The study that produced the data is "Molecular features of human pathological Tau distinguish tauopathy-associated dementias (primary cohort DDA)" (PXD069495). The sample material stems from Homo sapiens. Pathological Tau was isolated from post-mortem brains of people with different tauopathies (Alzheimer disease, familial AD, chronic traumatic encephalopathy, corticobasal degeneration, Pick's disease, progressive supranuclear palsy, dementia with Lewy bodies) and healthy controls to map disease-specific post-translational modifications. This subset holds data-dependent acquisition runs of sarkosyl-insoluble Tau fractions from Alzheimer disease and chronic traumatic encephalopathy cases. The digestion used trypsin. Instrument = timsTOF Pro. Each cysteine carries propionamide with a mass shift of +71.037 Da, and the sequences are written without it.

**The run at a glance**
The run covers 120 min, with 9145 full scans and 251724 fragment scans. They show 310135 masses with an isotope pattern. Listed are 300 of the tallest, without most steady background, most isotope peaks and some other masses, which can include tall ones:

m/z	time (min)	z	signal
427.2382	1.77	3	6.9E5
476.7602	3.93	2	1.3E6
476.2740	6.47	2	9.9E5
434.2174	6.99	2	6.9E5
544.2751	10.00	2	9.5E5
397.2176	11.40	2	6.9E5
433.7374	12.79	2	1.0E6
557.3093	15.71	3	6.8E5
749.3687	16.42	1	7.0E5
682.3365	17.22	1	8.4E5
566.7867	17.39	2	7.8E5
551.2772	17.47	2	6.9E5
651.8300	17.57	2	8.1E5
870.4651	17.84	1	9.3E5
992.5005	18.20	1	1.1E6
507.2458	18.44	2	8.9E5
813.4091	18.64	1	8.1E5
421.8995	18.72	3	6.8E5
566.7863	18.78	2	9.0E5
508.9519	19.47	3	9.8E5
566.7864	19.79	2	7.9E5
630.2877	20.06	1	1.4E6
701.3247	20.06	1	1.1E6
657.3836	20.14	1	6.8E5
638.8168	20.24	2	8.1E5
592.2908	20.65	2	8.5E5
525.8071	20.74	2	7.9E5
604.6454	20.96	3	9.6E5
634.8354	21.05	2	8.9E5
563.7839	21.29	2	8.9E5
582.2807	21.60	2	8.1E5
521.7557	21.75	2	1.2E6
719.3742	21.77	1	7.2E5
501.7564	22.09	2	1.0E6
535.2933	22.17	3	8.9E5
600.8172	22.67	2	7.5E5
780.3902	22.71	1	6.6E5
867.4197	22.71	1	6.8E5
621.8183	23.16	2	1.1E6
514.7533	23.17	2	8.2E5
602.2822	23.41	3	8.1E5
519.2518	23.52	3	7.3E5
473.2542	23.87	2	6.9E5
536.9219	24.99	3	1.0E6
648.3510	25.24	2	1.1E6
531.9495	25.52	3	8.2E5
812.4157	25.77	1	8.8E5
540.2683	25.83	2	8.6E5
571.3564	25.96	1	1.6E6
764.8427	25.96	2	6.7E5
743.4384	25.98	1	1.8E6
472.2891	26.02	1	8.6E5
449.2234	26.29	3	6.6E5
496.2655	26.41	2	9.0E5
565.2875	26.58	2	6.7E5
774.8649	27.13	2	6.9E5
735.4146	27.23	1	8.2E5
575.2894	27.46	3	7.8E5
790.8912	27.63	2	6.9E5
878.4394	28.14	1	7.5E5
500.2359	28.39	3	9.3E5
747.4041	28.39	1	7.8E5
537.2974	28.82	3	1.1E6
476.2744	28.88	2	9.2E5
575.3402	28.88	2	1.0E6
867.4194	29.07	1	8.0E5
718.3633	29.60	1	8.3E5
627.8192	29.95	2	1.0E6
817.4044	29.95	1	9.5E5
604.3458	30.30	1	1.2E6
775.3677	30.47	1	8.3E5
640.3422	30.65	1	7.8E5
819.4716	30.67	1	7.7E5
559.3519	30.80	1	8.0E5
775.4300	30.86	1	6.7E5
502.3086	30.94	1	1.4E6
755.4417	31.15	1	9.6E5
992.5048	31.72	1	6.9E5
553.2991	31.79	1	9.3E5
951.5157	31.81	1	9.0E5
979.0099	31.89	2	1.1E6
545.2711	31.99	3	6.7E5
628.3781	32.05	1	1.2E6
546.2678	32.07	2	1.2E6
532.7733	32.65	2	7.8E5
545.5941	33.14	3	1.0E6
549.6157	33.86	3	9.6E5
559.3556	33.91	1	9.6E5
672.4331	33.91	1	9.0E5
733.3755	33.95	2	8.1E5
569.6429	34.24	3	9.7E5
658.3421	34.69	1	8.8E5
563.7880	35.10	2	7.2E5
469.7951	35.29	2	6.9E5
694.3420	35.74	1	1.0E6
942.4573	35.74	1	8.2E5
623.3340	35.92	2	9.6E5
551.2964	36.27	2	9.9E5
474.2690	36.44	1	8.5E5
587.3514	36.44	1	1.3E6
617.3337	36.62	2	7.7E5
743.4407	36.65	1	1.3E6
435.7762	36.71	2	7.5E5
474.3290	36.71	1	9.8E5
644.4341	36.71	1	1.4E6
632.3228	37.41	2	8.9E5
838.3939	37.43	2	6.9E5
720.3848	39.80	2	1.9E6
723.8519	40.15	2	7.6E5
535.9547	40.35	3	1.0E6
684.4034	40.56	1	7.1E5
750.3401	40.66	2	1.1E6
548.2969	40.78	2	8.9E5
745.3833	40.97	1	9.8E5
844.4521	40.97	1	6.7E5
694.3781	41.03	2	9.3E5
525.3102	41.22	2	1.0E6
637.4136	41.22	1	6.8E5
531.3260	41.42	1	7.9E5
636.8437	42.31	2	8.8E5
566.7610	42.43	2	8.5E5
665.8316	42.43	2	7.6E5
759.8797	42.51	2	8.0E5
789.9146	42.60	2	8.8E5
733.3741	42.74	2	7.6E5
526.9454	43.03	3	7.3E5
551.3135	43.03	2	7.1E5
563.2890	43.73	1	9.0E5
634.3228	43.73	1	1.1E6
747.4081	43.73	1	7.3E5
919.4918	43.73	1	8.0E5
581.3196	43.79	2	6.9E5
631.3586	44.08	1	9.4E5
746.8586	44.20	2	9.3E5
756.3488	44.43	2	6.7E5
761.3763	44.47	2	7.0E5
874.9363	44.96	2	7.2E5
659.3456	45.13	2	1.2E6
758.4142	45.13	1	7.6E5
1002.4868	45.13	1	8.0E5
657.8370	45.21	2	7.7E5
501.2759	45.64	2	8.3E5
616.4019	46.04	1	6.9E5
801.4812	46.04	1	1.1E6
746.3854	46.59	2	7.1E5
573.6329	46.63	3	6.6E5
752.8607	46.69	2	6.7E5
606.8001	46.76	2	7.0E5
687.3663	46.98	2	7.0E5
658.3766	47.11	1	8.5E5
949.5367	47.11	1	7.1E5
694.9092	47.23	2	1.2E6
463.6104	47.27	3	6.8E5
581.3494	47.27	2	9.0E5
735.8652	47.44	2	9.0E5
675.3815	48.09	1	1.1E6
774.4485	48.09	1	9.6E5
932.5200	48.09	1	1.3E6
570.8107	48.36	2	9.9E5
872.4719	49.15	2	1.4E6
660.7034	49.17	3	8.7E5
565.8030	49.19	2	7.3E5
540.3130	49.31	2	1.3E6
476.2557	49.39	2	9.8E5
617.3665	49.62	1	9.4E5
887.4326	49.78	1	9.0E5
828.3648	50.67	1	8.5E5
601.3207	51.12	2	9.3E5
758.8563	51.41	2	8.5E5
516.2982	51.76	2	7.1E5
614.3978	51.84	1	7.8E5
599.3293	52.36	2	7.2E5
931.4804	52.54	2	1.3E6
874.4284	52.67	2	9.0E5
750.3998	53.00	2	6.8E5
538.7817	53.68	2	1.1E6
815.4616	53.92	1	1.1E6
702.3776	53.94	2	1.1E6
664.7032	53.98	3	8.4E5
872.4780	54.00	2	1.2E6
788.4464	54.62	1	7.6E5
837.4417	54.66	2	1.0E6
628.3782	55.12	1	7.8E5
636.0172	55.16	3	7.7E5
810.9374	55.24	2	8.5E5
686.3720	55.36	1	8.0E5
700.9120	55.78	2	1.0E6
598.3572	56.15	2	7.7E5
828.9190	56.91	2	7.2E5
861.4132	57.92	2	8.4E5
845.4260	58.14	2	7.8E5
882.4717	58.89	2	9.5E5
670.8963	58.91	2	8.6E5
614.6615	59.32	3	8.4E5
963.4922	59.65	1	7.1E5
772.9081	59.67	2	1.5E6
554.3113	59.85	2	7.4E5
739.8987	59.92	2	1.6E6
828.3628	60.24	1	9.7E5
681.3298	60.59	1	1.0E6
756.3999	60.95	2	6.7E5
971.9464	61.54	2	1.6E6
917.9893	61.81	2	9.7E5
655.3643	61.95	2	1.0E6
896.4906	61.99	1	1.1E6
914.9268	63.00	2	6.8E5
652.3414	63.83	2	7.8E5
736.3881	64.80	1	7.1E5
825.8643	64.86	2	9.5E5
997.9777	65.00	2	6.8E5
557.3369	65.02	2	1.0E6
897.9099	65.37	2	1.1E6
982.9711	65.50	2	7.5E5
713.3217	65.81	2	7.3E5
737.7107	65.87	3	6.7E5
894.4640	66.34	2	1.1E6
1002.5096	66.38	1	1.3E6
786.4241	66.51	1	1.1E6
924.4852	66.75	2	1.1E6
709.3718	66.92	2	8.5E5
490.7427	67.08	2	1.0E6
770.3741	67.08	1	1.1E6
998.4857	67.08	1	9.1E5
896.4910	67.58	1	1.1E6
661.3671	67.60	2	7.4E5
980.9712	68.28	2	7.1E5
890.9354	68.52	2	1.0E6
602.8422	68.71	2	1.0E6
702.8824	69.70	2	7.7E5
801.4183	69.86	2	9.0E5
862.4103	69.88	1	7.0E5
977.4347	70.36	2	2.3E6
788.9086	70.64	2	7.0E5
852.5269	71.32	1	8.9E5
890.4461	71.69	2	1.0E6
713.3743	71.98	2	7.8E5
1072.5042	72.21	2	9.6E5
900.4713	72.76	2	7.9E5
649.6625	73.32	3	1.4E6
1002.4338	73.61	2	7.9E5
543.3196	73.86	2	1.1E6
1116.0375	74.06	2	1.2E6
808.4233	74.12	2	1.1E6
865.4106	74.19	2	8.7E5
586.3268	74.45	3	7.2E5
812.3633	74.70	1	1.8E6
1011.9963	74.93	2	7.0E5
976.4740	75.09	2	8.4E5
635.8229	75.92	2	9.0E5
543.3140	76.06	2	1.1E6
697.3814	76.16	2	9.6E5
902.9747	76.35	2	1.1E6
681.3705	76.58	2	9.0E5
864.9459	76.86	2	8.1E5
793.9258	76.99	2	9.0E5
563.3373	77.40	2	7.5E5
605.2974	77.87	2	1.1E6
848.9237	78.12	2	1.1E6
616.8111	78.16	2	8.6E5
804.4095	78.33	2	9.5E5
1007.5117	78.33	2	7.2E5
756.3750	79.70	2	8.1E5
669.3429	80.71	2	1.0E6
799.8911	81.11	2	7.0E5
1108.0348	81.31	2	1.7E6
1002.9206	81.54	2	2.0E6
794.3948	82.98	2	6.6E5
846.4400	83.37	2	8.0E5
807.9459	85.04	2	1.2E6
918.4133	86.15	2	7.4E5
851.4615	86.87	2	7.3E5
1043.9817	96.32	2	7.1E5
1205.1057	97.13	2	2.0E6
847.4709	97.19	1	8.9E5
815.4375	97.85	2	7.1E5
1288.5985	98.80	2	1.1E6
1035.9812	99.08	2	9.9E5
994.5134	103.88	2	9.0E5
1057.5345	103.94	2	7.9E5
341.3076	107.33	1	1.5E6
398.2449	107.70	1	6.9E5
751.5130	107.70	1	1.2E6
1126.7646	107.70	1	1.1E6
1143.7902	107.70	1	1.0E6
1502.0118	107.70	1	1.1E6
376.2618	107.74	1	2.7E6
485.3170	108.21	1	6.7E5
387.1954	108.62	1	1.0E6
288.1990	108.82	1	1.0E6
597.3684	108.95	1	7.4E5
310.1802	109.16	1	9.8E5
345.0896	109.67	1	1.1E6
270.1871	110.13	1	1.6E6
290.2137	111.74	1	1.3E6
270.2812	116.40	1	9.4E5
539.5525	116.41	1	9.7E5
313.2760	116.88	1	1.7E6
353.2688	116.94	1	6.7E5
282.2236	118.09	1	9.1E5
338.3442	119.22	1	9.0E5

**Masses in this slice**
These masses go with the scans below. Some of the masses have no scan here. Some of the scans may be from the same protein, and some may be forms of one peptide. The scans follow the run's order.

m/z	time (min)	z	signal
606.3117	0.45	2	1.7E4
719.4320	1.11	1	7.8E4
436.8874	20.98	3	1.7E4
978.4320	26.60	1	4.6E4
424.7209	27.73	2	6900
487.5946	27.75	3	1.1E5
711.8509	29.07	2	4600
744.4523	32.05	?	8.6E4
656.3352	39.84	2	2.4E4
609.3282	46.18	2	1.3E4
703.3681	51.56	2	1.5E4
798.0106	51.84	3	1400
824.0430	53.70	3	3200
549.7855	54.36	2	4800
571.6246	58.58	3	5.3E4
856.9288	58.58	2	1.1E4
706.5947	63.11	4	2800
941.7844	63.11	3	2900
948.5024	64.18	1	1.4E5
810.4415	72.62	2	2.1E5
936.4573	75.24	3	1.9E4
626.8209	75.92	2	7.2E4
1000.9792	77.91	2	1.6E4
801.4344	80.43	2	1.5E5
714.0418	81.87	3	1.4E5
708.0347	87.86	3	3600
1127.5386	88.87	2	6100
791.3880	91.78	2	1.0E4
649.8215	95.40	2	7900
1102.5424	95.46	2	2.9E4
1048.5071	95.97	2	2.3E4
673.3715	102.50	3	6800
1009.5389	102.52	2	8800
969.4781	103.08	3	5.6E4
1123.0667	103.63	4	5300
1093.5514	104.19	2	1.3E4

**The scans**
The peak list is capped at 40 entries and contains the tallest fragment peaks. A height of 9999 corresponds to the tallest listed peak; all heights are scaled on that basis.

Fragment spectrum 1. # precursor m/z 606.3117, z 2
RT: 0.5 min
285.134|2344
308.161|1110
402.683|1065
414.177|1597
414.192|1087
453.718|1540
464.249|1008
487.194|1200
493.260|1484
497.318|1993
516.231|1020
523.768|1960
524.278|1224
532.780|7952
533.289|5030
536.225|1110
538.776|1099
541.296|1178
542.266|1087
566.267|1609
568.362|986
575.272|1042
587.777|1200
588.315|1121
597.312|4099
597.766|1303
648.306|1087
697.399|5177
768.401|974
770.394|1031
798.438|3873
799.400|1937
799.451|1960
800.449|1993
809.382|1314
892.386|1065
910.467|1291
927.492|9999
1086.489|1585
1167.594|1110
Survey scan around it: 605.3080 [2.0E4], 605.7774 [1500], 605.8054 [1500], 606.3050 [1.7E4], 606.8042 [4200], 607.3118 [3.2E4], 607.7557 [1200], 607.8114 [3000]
First choice: FHETEAPRPK
How sure: 0.99
Explained peaks: 285.13 b2; 414.18 b3; 464.25 y8^2; 497.32 y4; 523.77 y9-H2O^2; 532.78 y9^2; 568.36 y5; 597.31 p-H2O^2; 697.40 y6; 798.44 y7; 910.47 y8-NH3; 927.49 y8

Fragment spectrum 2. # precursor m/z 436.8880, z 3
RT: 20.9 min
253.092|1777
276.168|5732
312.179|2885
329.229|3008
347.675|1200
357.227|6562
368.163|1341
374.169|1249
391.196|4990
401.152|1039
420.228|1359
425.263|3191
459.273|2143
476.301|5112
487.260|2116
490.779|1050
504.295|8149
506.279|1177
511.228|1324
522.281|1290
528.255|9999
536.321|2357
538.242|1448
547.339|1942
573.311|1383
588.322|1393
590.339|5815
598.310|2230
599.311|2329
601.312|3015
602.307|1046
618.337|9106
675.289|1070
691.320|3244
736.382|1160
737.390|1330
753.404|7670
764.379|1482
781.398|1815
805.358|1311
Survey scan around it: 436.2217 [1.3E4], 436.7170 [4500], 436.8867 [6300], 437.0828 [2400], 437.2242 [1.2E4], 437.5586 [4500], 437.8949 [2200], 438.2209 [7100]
First choice: RSLFNYHDTR
How sure: 0.99
Explained peaks: 253.09 internal HD; 276.17 y2; 329.23 a3; 357.23 b3; 374.17 y3-NH3; 391.20 y3; 476.30 a4; 504.30 b4; 511.23 y4-NH3; 528.26 y4; 601.31 b5-NH3; 618.34 b5; 691.32 y5; 753.40 a6; 764.38 b6-NH3; 781.40 b6; 805.36 y6

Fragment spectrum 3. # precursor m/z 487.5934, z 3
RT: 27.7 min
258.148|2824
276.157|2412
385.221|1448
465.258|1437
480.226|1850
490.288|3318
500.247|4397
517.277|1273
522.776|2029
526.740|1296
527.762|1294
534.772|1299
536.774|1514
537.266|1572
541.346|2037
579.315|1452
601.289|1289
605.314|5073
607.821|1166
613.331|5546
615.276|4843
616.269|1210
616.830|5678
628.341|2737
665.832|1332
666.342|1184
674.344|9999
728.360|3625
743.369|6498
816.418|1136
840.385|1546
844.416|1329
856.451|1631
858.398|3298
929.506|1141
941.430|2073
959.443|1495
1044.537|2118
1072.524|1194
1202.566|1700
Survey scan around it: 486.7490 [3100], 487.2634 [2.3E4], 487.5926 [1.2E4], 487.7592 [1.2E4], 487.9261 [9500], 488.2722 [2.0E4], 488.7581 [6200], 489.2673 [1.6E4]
First choice: LDLRDDKDTIEK
How sure: 0.99
Explained peaks: 258.15 y2-H2O; 276.16 y2; 385.22 internal DLR; 490.29 y4; 500.25 internal DLRD; 527.76 b9-H2O^2; 536.77 b9^2; 605.31 y5; 607.82 y10-H2O^2; 613.33 b5; 616.83 y10^2; 665.83 y11-NH3^2; 674.34 y11^2; 728.36 b6; 856.45 b7; 1044.54 a9; 1072.52 b9

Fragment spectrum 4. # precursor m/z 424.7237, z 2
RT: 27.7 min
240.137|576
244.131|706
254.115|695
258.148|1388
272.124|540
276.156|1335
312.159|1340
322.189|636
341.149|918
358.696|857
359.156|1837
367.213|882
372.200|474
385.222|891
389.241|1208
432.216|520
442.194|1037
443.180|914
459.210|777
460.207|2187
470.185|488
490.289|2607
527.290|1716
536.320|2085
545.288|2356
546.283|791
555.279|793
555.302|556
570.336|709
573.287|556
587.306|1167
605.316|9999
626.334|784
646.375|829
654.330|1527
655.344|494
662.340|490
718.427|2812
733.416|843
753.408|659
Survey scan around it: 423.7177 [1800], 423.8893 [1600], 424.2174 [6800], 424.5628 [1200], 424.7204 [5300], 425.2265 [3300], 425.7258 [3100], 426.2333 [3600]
Against scan 3, the neutral mass is about 612.33 Da lighter. Shared peaks include that scan's y2, y4 and y5. Shifted by that mass: scan 3's b7 to 244.13 (b2 here), b9 to 460.21 (b4 here).
First choice: DKDTIEK
How sure: 0.98
Explained peaks: 244.13 b2; 258.15 y2-H2O; 276.16 y2; 341.15 b3-H2O; 358.70 y6-NH3^2; 359.16 b3; 367.21 y6^2; 389.24 y3; 442.19 b4-H2O; 443.18 b4-NH3; 459.21 internal DTIE; 460.21 b4; 490.29 y4; 555.28 b5-H2O; 573.29 b5; 587.31 y5-H2O; 605.32 y5; 733.42 y6

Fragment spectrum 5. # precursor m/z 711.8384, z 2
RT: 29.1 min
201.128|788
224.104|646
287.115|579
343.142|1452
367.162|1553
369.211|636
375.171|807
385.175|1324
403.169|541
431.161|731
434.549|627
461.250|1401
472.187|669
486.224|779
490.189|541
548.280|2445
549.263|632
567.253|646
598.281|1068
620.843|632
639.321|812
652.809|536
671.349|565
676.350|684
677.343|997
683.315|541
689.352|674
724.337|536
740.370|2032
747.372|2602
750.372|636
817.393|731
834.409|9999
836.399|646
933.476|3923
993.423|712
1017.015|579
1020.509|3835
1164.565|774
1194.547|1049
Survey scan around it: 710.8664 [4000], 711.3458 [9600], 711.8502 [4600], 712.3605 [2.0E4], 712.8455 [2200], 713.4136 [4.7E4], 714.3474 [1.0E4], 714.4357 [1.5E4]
First choice: DLCSVSAQSAQSR
How sure: 0.99
Explained peaks: 375.17 a3; 403.17 b3; 461.25 y4; 472.19 b4-H2O; 490.19 b4; 548.28 y5; 676.35 y6; 747.37 y7; 817.39 y8-NH3; 834.41 y8; 933.48 y9; 1020.51 y10; 1194.55 y11

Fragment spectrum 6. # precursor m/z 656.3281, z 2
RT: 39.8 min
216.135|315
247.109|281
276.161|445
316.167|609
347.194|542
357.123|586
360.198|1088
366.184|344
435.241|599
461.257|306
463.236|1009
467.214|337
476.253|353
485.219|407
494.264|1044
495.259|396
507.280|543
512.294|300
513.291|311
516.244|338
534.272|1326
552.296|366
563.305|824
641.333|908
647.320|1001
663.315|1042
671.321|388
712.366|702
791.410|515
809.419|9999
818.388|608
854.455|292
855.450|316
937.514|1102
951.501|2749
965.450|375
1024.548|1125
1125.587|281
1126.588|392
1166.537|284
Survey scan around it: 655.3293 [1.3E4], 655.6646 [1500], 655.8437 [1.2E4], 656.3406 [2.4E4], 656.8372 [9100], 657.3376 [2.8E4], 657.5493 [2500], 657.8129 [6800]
First choice: STKEDAVSFAEK
How sure: 0.50
Explained peaks: 276.16 y2; 347.19 y3; 366.18 b7^2; 476.25 y4-H2O; 494.26 y4; 647.32 p-H2O^2; 818.39 b8; 965.45 b9

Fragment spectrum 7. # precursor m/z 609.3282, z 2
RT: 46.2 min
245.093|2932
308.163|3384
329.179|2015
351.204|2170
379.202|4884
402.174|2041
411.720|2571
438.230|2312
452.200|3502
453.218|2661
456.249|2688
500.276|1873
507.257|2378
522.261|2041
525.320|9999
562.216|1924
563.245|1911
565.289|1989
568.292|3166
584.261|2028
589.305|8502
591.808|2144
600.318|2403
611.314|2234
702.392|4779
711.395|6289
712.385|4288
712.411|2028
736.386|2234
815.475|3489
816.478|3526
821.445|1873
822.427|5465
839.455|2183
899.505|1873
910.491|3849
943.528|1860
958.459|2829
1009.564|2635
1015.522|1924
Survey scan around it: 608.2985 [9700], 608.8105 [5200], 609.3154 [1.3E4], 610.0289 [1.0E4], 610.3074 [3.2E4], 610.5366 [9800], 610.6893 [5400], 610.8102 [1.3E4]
First choice: [Gln->pyro-Glu]-QPVAQWHQLK
How sure: 0.99
Explained peaks: 308.16 b3; 351.20 a4; 379.20 b4; 411.72 y6-NH3^2; 507.26 b5; 525.32 y4; 565.29 internal WHQL; 600.32 p-H2O^2; 711.40 y5; 822.43 y6-NH3; 839.46 y6; 910.49 y7; 958.46 b8; 1009.56 y8

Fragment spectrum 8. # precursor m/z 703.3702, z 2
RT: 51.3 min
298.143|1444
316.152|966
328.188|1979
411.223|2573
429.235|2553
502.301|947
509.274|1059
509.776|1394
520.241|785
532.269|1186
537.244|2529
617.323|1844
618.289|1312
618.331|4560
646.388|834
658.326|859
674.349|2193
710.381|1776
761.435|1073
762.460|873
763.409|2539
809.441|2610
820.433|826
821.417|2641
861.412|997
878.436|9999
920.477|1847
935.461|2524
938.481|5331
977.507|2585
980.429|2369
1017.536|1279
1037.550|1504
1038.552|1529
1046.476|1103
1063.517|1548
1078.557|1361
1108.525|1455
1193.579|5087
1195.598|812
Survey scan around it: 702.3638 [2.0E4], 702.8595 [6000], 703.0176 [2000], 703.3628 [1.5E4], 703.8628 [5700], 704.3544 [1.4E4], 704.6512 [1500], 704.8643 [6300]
First choice: IVDTVGFGDQINK
How sure: 0.99
Explained peaks: 298.14 internal VDT-H2O; 316.15 internal VDT; 328.19 b3; 411.22 b4-H2O; 429.24 b4; 502.30 y4; 617.32 y5; 674.35 y6; 821.42 y7; 861.41 y8-NH3; 878.44 y8; 977.51 y9; 1078.56 y10; 1193.58 y11

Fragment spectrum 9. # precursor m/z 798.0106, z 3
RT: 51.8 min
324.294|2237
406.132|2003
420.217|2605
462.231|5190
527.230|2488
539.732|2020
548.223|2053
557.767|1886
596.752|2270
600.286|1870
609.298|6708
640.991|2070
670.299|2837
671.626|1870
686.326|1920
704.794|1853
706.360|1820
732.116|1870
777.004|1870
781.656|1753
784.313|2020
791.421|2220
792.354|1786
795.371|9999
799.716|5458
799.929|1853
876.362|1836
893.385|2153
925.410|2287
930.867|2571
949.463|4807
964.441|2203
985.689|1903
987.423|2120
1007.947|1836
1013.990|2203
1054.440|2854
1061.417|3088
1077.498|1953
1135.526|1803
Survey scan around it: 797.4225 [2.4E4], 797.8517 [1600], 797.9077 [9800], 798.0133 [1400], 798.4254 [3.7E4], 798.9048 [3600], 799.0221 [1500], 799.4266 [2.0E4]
First choice: unknown

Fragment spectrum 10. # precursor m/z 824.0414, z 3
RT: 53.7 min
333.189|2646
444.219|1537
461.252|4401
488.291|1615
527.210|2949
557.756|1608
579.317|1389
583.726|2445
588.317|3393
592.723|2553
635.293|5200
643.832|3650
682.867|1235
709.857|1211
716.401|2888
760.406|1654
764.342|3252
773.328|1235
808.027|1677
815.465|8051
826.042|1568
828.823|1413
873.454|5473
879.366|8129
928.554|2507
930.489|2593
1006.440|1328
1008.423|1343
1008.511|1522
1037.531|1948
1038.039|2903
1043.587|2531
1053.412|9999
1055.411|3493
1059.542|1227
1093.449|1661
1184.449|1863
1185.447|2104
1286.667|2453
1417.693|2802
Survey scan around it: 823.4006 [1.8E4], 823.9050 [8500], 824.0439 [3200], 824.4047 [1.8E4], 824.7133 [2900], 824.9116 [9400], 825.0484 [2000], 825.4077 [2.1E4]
First choice: VEVKPYVLDDQMCDECQGTR
How sure: 0.99
Explained peaks: 333.19 y3; 444.22 y4-NH3; 461.25 y4; 488.29 internal VKPY; 527.21 y8^2; 583.73 y9-H2O^2; 592.72 y9^2; 635.29 y5; 643.83 b11^2; 716.40 b6; 764.34 y6; 815.47 b7; 879.37 y7; 928.55 b8; 1043.59 b9; 1053.41 y8; 1184.45 y9; 1185.45 y9 M+1; 1286.67 b11; 1417.69 b12

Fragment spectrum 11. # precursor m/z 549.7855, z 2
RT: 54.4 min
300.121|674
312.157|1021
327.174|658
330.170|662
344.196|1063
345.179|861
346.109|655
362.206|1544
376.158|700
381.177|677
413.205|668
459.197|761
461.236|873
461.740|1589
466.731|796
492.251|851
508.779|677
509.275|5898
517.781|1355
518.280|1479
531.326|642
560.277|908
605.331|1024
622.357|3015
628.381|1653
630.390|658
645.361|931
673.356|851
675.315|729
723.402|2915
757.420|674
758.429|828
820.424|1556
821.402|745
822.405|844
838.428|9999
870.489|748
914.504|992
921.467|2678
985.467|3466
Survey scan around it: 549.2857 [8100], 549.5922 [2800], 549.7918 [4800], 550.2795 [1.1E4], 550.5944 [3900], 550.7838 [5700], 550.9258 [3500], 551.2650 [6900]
First choice: LM[Oxidation]DTLFNTK
How sure: 0.99
Explained peaks: 312.16 b3-CH4SO; 344.20 y3-H2O; 345.18 y3-NH3; 362.21 y3; 376.16 b3; 413.21 b4-CH4SO; 459.20 b4-H2O; 492.25 y4-NH3; 509.28 y4; 517.78 p-CH4SO^2; 518.28 p-CH4SO^2 M+1; 605.33 y5-NH3; 622.36 y5; 673.36 b6-CH4SO; 723.40 y6; 820.42 y7-H2O; 821.40 y7-NH3; 838.43 y7; 921.47 y8-CH4SO; 985.47 y8

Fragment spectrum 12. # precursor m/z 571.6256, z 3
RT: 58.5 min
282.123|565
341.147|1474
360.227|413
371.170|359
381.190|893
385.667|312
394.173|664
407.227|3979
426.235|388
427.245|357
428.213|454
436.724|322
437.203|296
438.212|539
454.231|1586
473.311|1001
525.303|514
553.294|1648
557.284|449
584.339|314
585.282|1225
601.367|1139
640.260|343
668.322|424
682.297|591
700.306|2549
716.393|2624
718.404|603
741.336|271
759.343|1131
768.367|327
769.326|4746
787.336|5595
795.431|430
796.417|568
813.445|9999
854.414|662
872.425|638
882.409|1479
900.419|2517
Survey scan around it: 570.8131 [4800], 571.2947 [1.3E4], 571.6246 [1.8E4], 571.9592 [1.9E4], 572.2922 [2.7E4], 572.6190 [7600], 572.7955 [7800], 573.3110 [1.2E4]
First choice: SGHVGFDSLPDQLVNK
How sure: 0.99
Explained peaks: 282.12 b3; 341.15 internal PDQ; 360.23 y3; 381.19 b4; 394.17 b8^2; 407.23 y7^2; 438.21 b5; 454.23 internal LPDQ; 473.31 y4; 557.28 a6; 584.34 y5-NH3; 585.28 b6; 601.37 y5; 668.32 b13-H2O^2; 682.30 b7-H2O; 700.31 b7; 716.39 y6; 759.34 a8; 769.33 b8-H2O; 787.34 b8; 795.43 y7-H2O; 796.42 y7-NH3; 813.45 y7; 872.43 a9; 882.41 b9-H2O; 900.42 b9

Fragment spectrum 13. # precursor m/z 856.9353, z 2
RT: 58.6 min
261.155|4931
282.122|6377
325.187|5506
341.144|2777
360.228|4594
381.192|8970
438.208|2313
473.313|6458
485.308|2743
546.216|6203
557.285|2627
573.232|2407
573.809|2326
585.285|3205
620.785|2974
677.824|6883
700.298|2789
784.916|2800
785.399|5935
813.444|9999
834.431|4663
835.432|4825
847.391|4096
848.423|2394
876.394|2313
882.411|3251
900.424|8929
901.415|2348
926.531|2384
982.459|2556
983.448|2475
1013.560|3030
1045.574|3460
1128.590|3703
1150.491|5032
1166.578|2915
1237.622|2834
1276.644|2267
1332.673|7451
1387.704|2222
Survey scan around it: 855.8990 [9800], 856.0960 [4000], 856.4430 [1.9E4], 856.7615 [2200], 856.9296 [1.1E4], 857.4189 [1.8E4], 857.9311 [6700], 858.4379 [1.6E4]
Same neutral mass as scan 12, in a different charge state and at about the same time. Recurring here: scan 12's b4, b5, b6, b7, b9, y3, y4 and y7.
First choice: SGHVGFDSLPDQLVNK
How sure: 0.99
Explained peaks: 261.16 y2; 282.12 b3; 341.14 internal PDQ; 360.23 y3; 381.19 b4; 438.21 b5; 473.31 y4; 557.29 a6; 585.29 b6; 620.79 b12^2; 700.30 b7; 784.92 y14^2; 813.44 y7; 848.42 p-NH3^2; 882.41 b9-H2O; 900.42 b9; 926.53 y8; 1013.56 y9; 1128.59 y10; 1332.67 y12

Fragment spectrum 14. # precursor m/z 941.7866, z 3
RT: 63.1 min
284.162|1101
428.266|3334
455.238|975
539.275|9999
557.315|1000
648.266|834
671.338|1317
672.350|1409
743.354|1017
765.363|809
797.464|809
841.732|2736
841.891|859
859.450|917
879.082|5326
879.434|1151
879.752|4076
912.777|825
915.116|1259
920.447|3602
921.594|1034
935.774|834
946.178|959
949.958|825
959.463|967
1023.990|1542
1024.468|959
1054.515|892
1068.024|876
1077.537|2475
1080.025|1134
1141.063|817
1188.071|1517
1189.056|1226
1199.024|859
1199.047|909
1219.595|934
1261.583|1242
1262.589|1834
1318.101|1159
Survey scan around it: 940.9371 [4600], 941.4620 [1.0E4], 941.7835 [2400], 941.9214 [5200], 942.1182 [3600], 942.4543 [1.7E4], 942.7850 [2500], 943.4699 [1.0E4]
First choice: STLM[Oxidation]DTLFNTKFESDPATHNEPGVR
How sure: 0.90
Explained peaks: 284.16 b3-H2O; 428.27 y4; 455.24 y8^2; 539.28 y10^2; 671.34 y6; 879.08 y23^3; 920.45 p-CH4SO^3; 935.77 p-H2O^3; 949.96 y17^2; 1077.54 y10; 1080.03 y19^2; 1188.07 y21^2; 1261.58 y22^2; 1262.59 y12-NH3; 1318.10 y23^2

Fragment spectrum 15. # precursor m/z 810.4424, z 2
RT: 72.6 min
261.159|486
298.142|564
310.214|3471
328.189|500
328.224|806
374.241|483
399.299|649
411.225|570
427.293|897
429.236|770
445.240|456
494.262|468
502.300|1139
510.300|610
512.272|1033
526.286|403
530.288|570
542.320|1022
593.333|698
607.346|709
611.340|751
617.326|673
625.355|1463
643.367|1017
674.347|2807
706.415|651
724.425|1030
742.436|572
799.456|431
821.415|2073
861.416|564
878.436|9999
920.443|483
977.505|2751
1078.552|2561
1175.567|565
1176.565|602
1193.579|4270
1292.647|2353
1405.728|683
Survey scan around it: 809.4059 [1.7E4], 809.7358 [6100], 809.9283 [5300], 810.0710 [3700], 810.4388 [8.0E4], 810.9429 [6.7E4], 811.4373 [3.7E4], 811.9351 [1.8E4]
Compared with scan 8, this peptide measures about 214.14 Da heavier. Shared peaks include that scan's y4, y5, y6, y7, y8, y9, y10 and y11. Shifted by that mass: that scan's b3 to 542.32 (b5 here), b4 to 643.37 (b6 here).
First choice: LTIVDTVGFGDQINK
How sure: 0.99
Explained peaks: 261.16 y2; 310.21 b3-H2O; 328.19 internal IVD; 328.22 b3; 374.24 y3; 399.30 a4; 427.29 b4; 429.24 internal TIVD; 502.30 y4; 542.32 b5; 617.33 y5; 625.36 b6-H2O; 643.37 b6; 674.35 y6; 724.43 b7-H2O; 742.44 b7; 799.46 b8; 821.42 y7; 861.42 y8-NH3; 878.44 y8; 977.51 y9; 1078.55 y10; 1175.57 y11-H2O; 1176.57 y11-NH3; 1193.58 y11; 1292.65 y12; 1405.73 y13

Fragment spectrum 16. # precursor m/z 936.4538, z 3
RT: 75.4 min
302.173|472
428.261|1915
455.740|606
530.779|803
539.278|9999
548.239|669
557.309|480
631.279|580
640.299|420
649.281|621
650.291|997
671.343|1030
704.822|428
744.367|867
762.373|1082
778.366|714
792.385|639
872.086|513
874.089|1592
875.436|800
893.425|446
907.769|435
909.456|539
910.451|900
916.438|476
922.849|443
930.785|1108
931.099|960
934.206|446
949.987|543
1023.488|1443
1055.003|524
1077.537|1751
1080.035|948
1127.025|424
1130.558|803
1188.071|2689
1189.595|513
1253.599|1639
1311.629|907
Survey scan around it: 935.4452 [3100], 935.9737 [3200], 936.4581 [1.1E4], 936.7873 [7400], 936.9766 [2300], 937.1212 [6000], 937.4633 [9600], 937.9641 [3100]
Against scan 14, the neutral mass is about 16.00 Da lighter. The peaks in common include scan 14's y4, y6, y10, y10^2, y19^2 and y21^2. Moved by the same mass, divided by the ion's charge: scan 14's y22^2 to 1253.60.
First choice: STLMDTLFNTKFESDPATHNEPGVR
How sure: 0.99
Explained peaks: 302.17 b3; 428.26 y4; 539.28 y10^2; 548.24 b5; 557.31 y5; 631.28 b6-H2O; 640.30 y12^2; 649.28 b6; 650.29 internal PATHNE; 671.34 y6; 704.82 y13^2; 744.37 b7-H2O; 762.37 b7; 778.37 y14^2; 909.46 b8; 930.79 p-NH3^3; 1023.49 b9; 1077.54 y10; 1080.04 y19^2; 1130.56 y20^2; 1188.07 y21^2; 1253.60 y22^2

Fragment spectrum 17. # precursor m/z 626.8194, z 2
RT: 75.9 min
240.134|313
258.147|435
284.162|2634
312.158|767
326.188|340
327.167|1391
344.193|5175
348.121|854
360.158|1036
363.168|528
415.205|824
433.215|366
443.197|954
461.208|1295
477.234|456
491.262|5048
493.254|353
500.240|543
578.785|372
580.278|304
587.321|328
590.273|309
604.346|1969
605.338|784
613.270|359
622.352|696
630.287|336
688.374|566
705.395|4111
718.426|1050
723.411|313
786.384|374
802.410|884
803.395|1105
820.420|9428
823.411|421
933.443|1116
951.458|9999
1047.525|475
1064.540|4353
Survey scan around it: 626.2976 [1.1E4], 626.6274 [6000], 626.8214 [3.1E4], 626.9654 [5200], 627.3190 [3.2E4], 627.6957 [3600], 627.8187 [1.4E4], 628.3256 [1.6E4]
First choice: none found

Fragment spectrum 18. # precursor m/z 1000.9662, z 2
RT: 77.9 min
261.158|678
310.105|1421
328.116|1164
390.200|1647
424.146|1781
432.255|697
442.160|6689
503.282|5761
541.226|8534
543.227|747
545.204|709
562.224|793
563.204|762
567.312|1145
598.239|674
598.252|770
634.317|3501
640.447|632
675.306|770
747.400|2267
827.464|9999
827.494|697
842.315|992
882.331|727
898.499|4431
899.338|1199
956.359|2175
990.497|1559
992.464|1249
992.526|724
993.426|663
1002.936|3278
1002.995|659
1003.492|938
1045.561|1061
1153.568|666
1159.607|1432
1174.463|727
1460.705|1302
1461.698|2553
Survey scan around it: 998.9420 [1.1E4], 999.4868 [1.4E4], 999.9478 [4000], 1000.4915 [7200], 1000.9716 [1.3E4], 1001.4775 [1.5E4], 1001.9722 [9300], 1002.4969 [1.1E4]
First choice: no confident match

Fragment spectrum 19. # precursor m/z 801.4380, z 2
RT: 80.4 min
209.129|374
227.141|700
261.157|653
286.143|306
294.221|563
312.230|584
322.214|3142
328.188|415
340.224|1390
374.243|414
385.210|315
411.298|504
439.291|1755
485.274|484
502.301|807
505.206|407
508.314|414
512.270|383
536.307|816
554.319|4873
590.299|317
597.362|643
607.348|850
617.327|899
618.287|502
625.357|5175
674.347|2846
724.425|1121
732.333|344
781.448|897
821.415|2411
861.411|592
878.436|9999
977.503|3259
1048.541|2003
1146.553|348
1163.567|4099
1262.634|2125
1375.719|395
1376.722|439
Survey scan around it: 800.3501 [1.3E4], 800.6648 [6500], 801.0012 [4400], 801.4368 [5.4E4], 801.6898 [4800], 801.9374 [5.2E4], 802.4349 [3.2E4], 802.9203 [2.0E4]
First choice: LT[Dehydrated]IVDTVGFGDQINK
How sure: 0.35
Runners-up: LTIVDT[Dehydrated]VGFGDQINK - 0.30; LTIVD[Dehydrated]TVGFGDQINK - 0.25
Too few site-determining ions to place the modification firmly.
Explained peaks for the first candidate: 261.16 y2; 328.19 internal IVD; 374.24 y3; 485.27 y4-NH3; 502.30 y4; 597.36 a6; 607.35 b6-H2O; 617.33 y5; 625.36 b6; 674.35 y6; 724.43 b7; 781.45 b8; 821.42 y7; 861.41 y8-NH3; 878.44 y8; 977.50 y9

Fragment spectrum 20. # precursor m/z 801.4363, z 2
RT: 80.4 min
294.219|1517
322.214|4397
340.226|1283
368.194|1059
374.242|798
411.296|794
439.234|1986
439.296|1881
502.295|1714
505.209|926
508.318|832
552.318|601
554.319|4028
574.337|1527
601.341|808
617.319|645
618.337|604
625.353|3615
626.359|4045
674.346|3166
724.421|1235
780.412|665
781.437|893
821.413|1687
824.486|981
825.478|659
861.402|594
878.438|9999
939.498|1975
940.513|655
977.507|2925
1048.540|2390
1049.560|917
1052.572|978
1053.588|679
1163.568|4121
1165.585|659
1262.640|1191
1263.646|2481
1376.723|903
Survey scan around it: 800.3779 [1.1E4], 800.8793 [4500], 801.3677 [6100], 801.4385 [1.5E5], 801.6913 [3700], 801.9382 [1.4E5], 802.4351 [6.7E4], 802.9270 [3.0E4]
First choice: LT[Dehydrated]IVDTVGFGDQINK
How sure: 0.35
Runners-up: LTIVDT[Dehydrated]VGFGDQINK - 0.30; LTIVD[Dehydrated]TVGFGDQINK - 0.25
Too few site-determining ions to place the modification firmly.
Explained peaks for the first candidate: 374.24 y3; 502.30 y4; 617.32 y5; 625.35 b6; 674.35 y6; 724.42 b7; 781.44 b8; 821.41 y7; 861.40 y8-NH3; 878.44 y8; 977.51 y9

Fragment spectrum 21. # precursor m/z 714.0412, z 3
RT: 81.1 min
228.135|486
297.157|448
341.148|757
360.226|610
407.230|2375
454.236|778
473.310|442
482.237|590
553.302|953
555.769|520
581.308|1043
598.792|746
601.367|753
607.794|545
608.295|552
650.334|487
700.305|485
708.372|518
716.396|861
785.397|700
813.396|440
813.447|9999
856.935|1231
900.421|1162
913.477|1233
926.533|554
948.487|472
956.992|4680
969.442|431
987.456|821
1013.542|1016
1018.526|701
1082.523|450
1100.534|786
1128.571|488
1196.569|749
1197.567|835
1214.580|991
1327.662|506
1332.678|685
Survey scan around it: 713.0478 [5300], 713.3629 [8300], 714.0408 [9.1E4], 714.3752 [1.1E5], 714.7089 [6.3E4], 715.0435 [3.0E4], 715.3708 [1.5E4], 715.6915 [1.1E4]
Against scan 13, this peptide measures about 427.25 Da heavier. The peaks in common include that scan's y3, y4, y7, y8 and y12. Shifted by that mass: scan 13's b9 to 1327.66 (b13 here).
First choice: NLSLSGHVGFDSLPDQLVNK
How sure: 0.99
Explained peaks: 228.14 b2; 297.16 b3-H2O; 341.15 internal PDQ; 360.23 y3; 407.23 y7^2; 473.31 y4; 553.30 internal PDQLV; 555.77 b11-NH3^2; 598.79 b12-H2O^2; 601.37 y5; 607.79 b12^2; 608.30 b12^2 M+1; 708.37 p-NH3^3; 716.40 y6; 813.45 y7; 856.94 y16^2; 913.48 y17^2; 926.53 y8; 948.49 y18-NH3^2; 956.99 y18^2; 1013.54 y19^2; 1196.57 b12-H2O; 1197.57 b12-NH3; 1214.58 b12; 1327.66 b13; 1332.68 y12

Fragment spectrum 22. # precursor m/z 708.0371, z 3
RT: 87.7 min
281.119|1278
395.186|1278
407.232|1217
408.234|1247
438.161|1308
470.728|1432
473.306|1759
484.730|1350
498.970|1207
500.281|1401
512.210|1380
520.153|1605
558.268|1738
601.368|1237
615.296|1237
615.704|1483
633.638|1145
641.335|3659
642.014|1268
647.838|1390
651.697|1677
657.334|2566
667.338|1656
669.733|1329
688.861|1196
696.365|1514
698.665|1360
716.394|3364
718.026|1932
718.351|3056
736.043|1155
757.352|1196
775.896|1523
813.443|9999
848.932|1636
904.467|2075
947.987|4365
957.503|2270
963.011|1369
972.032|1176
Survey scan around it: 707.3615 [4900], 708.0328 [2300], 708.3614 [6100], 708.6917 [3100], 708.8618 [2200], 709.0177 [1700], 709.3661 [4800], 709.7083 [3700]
First choice: NLSLSGHVGFDS[Dehydrated]LPDQLVNK
How sure: 0.15
Runners-up: NLSLSGHVGFD[Dehydrated]SLPDQLVNK - 0.15; NLSLS[Dehydrated]GHVGFDSLPDQLVNK - 0.05
Too few site-determining ions to place the modification firmly.
Explained peaks for the first candidate: 407.23 y7^2; 473.31 y4; 601.37 y5; 667.34 internal PDQLVN; 716.39 y6; 775.90 y14^2; 813.44 y7; 904.47 y17^2; 947.99 y18^2

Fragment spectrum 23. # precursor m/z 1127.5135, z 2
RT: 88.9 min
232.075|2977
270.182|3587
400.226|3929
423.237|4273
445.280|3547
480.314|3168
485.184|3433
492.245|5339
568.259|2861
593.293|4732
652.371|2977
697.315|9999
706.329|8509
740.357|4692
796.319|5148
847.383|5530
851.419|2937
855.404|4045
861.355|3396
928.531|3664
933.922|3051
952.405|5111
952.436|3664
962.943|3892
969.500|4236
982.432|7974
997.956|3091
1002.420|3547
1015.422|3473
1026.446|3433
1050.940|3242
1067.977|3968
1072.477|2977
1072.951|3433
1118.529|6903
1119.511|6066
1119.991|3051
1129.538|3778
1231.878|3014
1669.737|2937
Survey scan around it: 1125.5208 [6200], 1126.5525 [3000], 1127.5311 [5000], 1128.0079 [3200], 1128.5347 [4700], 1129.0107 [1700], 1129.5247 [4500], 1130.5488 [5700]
First choice: IGVFCDFDGGQLSFYDANSK
How sure: 0.60
Explained peaks: 270.18 b3; 697.32 y6; 706.33 b6

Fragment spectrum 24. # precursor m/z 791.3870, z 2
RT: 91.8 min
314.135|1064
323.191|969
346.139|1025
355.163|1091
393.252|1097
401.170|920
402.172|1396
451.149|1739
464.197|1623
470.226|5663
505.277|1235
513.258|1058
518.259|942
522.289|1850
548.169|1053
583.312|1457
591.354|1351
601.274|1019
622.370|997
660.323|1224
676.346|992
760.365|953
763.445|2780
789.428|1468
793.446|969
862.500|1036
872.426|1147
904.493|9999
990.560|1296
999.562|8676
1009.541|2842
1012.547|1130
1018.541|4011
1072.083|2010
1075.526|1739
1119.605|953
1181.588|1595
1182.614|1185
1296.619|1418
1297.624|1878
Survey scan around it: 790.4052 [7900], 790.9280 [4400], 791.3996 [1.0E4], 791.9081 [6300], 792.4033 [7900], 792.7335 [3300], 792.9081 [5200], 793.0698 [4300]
First choice: DGIDYNPWVEFVK
How sure: 0.99
Explained peaks: 393.25 y3; 401.17 b4; 522.29 y4; 789.43 y6-H2O; 904.49 y7; 1018.54 y8; 1181.59 y9; 1296.62 y10; 1297.62 y10 M+1

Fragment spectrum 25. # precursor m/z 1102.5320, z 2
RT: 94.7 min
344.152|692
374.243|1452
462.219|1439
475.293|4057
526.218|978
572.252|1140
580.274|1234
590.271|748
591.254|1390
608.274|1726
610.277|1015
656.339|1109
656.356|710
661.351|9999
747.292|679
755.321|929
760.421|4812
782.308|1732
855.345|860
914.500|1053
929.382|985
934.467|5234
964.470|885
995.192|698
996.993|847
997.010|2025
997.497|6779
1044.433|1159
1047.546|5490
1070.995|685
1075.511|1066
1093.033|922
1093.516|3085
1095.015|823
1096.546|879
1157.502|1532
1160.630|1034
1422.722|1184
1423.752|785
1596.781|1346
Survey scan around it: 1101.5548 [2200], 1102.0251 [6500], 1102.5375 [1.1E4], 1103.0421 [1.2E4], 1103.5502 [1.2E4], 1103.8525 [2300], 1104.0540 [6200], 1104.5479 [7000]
First choice: STSQGFCFN[Deamidated]ILCVGETGIGK
How sure: 0.98
Explained peaks: 374.24 y4; 475.29 y5; 580.27 a6; 608.27 b6; 661.35 y7; 760.42 y8; 782.31 b7; 929.38 b8; 934.47 y9; 1047.55 y10; 1093.52 p-H2O^2; 1157.50 b10; 1160.63 y11; 1422.72 y13; 1596.78 y14

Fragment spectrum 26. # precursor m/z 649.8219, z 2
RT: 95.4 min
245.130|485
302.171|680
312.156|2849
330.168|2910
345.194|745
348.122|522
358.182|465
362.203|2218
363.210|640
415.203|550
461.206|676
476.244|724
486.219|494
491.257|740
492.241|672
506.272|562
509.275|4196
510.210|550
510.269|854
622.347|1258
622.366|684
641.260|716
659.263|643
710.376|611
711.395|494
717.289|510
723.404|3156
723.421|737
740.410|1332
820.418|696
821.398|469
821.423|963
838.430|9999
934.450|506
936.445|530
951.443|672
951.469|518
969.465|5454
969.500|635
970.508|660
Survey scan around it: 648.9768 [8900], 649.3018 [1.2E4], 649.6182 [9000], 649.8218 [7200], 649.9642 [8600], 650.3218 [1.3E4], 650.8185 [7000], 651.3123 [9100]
Relative to scan 11, the neutral mass is about 200.07 Da heavier. The peaks in common include scan 11's y3, y4, y5, y6 and y7.
First choice: [Formyl]-STLMDTLFNTK
How sure: 0.85
Explained peaks: 245.13 internal LM; 302.17 a3; 312.16 b3-H2O; 330.17 b3; 348.12 internal MDT; 362.20 y3; 461.21 b4; 491.26 y4-H2O; 492.24 y4-NH3; 509.28 y4; 622.35 y5; 659.26 b6-H2O; 723.40 y6; 820.42 y7-H2O; 821.40 y7-NH3; 838.43 y7; 951.47 y8-H2O; 969.47 y8

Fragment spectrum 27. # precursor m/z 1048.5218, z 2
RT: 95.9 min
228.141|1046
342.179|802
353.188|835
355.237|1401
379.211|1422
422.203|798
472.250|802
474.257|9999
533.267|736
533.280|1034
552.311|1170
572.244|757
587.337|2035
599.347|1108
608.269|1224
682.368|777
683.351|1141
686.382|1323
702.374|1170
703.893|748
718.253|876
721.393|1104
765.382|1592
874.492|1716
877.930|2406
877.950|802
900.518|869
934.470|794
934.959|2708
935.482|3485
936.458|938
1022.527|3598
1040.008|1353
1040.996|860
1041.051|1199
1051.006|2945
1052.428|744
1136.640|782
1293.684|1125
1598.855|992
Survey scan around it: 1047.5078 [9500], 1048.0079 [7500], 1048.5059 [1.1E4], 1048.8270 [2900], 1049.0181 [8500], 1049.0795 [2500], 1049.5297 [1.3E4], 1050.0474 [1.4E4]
First choice: NLNPIFNESFAFDIPTEK
How sure: 0.90
Explained peaks: 342.18 b3; 422.20 b4-NH3; 474.26 y4; 552.31 b5; 587.34 y5; 682.37 b6-NH3; 702.37 y6; 877.93 y15^2; 934.96 y16^2; 1040.01 p-NH3^2

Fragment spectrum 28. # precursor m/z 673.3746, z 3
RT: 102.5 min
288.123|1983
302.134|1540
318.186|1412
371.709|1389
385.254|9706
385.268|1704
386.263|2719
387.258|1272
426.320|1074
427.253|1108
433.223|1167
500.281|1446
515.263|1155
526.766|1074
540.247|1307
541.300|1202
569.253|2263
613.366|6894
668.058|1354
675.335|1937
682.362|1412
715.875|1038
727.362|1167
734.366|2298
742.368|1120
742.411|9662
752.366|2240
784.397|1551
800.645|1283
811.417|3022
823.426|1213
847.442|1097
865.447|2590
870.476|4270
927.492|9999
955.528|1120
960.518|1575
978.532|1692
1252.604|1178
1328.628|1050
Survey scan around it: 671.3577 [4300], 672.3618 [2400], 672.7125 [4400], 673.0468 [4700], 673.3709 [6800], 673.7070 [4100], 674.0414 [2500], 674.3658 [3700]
First choice: ILASFFGELLGQEIDPLR
How sure: 0.90
Explained peaks: 371.71 y6^2; 385.25 y3; 500.28 y4; 613.37 y5; 742.41 y6; 847.44 b8-H2O; 865.45 b8; 870.48 y7; 927.49 y8; 960.52 b9-H2O; 978.53 b9

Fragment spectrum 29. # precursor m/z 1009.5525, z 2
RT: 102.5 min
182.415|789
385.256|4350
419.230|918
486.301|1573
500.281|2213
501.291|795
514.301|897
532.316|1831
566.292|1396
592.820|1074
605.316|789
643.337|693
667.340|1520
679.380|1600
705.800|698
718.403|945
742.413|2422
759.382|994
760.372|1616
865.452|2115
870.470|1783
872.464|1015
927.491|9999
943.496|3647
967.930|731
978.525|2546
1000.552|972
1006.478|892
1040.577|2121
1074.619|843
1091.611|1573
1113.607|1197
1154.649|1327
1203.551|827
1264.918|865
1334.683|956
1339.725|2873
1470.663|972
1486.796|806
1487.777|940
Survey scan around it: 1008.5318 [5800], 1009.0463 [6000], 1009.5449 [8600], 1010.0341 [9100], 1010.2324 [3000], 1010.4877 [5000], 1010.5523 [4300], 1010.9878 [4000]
The same neutral mass as scan 28, at another charge and at about the same time. The peaks in common include scan 28's b8, b9, y3, y4, y6, y7 and y8.
First choice: ILASFFGELLGQEIDPLR
How sure: 0.99
Explained peaks: 385.26 y3; 419.23 internal LASF; 500.28 y4; 514.30 b5-H2O; 532.32 b5; 679.38 b6; 718.40 b7-H2O; 742.41 y6; 865.45 b8; 870.47 y7; 927.49 y8; 978.53 b9; 1000.55 p-H2O^2; 1040.58 y9; 1091.61 b10; 1339.73 y12; 1486.80 y13

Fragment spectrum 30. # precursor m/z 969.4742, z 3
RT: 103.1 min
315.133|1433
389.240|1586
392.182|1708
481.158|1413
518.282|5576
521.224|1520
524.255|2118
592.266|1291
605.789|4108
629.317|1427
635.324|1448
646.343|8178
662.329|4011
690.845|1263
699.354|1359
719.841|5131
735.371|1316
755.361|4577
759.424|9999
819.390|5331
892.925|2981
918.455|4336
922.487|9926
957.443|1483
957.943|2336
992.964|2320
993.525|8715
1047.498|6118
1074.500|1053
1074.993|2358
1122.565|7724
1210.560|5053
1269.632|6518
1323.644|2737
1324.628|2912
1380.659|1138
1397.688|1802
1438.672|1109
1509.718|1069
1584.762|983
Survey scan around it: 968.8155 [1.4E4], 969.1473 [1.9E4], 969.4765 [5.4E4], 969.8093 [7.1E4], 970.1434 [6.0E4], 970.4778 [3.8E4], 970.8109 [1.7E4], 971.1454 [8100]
First choice: DDSYKPIVEYIDAQFEAYLQEELK
How sure: 0.99
Explained peaks: 315.13 internal DAQ; 389.24 y3; 392.18 internal VEY; 481.16 b4; 518.28 y4; 521.22 internal EYID; 524.26 b9^2; 605.79 b10^2; 629.32 y5-NH3; 635.32 y10^2; 646.34 y5; 662.33 b11^2; 690.85 y11-NH3^2; 699.35 y11^2; 719.84 b12^2; 755.36 b13^2; 759.42 y6; 819.39 b7; 892.93 b15^2; 918.46 b8; 922.49 y7; 957.44 b16^2; 957.94 b16^2 M+1; 992.96 b17^2; 993.53 y8; 1047.50 b9; 1074.50 b18^2; 1074.99 b18^2 M+1; 1122.57 y9; 1210.56 b10; 1269.63 y10; 1323.64 b11; 1380.66 b23^2; 1397.69 y11; 1438.67 b12; 1509.72 b13

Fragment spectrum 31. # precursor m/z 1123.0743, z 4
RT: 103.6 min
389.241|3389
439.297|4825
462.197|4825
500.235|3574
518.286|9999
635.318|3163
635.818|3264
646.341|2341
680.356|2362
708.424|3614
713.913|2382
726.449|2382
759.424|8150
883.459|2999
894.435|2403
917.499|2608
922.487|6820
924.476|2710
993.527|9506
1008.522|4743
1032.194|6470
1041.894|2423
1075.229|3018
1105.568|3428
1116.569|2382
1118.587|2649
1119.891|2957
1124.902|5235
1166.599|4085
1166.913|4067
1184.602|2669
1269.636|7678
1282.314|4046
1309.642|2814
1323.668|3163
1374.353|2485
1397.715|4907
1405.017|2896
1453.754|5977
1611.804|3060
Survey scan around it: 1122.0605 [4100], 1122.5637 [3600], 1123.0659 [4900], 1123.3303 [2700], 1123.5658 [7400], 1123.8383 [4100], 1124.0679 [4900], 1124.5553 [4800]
First choice: LTIVDTVGFGDQINKDDS[Dehydrated]YKPIVEYIDAQFEAYLQEELK
How sure: 0.05
Runners-up: LTIVDTVGFGDQINKDDSYKPIVE[Dehydrated]YIDAQFEAYLQEELK - 0.05; LTIVDTVGFGDQINKD[Dehydrated]DSYKPIVEYIDAQFEAYLQEELK - 0.05; LTIVDTVGFGDQINKDD[Dehydrated]SYKPIVEYIDAQFEAYLQEELK - 0.05
Too few site-determining ions to place the modification firmly.
Explained peaks for the first candidate: 389.24 y3; 462.20 internal DAQF; 500.24 internal LQEE; 518.29 y4; 635.32 y10^2; 635.82 y10^2 M+1; 646.34 y5; 759.42 y6; 922.49 y7; 993.53 y8; 1118.59 b11; 1269.64 y10; 1397.72 y11; 1453.75 b26^2

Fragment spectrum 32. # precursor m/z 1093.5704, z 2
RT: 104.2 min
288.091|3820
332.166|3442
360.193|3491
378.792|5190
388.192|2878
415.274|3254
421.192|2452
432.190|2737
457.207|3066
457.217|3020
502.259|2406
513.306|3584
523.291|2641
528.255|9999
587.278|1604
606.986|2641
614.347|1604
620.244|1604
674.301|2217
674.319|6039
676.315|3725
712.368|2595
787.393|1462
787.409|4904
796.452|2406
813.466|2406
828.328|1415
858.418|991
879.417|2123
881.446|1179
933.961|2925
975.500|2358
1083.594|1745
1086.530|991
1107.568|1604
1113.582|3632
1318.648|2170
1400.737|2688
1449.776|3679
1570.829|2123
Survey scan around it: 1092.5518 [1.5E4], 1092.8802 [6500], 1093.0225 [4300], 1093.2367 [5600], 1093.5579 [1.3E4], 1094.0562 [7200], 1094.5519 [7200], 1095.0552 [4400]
First choice: [Acetyl]-MITSAAGIISLLDEDEPQLK
How sure: 0.90
Explained peaks: 360.19 a3; 388.19 b3; 457.21 b4-H2O; 528.26 b5-H2O; 614.35 y5; 674.32 b7; 787.41 b8; 858.42 y7; 1086.53 y9

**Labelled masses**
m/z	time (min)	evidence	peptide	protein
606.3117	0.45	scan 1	FHETEAPRPK	NDUFA6
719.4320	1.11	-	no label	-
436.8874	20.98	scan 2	RSLFNYHDTR	SEPTIN11
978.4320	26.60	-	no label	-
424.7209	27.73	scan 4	DKDTIEK	RAC1 (or a close relative)
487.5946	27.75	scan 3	LDLRDDKDTIEK	RAC1 (or a close relative)
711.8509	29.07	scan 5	DLCSVSAQSAQSR	TECPR2
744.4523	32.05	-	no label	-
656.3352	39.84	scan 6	STKEDAVSFAEK (uncertain)	NDUFS4, if the peptide is right
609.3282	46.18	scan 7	[Gln->pyro-Glu]-QPVAQWHQLK	SYT7
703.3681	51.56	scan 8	IVDTVGFGDQINK	SEPTIN11
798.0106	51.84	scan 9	no label	-
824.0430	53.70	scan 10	VEVKPYVLDDQMCDECQGTR	CPEB3
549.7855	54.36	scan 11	LM[Oxidation]DTLFNTK	SEPTIN11 (or a close relative)
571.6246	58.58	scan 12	SGHVGFDSLPDQLVNK	SEPTIN11
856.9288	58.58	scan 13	SGHVGFDSLPDQLVNK	SEPTIN11
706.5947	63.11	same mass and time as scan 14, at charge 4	STLM[Oxidation]DTLFNTKFESDPATHNEPGVR	SEPTIN11
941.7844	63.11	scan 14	STLM[Oxidation]DTLFNTKFESDPATHNEPGVR	SEPTIN11
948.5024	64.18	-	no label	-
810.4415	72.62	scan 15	LTIVDTVGFGDQINK	SEPTIN11
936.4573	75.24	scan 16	STLMDTLFNTKFESDPATHNEPGVR	SEPTIN11
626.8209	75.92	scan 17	no label	-
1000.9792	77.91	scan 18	no label	-
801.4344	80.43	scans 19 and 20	LT[Dehydrated]IVDTVGFGDQINK (site uncertain)	SEPTIN11
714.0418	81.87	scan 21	NLSLSGHVGFDSLPDQLVNK	SEPTIN11
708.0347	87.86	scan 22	NLSLSGHVGFDS[Dehydrated]LPDQLVNK (only a guess)	SEPTIN11, if the peptide is right
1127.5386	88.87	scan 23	IGVFCDFDGGQLSFYDANSK (uncertain)	FSD1L, if the peptide is right
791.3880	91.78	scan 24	DGIDYNPWVEFVK	KYAT1
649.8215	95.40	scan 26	[Formyl]-STLMDTLFNTK	SEPTIN11 (or a close relative)
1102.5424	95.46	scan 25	STSQGFCFN[Deamidated]ILCVGETGIGK	SEPTIN11
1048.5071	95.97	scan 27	NLNPIFNESFAFDIPTEK	SYT7
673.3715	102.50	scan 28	ILASFFGELLGQEIDPLR	KYAT1
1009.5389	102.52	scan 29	ILASFFGELLGQEIDPLR	KYAT1
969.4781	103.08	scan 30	DDSYKPIVEYIDAQFEAYLQEELK	SEPTIN11
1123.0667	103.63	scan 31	LTIVDTVGFGDQINKDDS[Dehydrated]YKPIVEYIDAQFEAYLQEELK (only a guess)	SEPTIN11, if the peptide is right
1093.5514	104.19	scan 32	[Acetyl]-MITSAAGIISLLDEDEPQLK	PSMD1

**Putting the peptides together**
- Scans 2, 8, 11, 12, 13, 14, 15, 16, 19, 20, 21, 25, 26 and 30: 10 peptides of Septin-11 (SEPTIN11, Q9NVA2). These scans cover residues 15-79, 96-134 and 137-146 of its 429 residues. 2 of the peptides could also come from a close relative. Scans 22 and 31 may belong here too.
- Scans 3 and 4: 2 peptides of Ras-related C3 botulinum toxin substrate 1 (RAC1, P63000). These scans cover residues 117-128 of its 192 residues. Each could also come from a close relative.
- Scans 7 and 27: 2 peptides of Synaptotagmin-7 (SYT7, O43581). These scans cover residues 328-345 and 393-402 of its 403 residues.
- Scans 24, 28 and 29: 2 peptides of Kynurenine--oxoglutarate transaminase 1 (KYAT1, Q16773). These scans cover residues 11-23 and 75-92 of its 422 residues.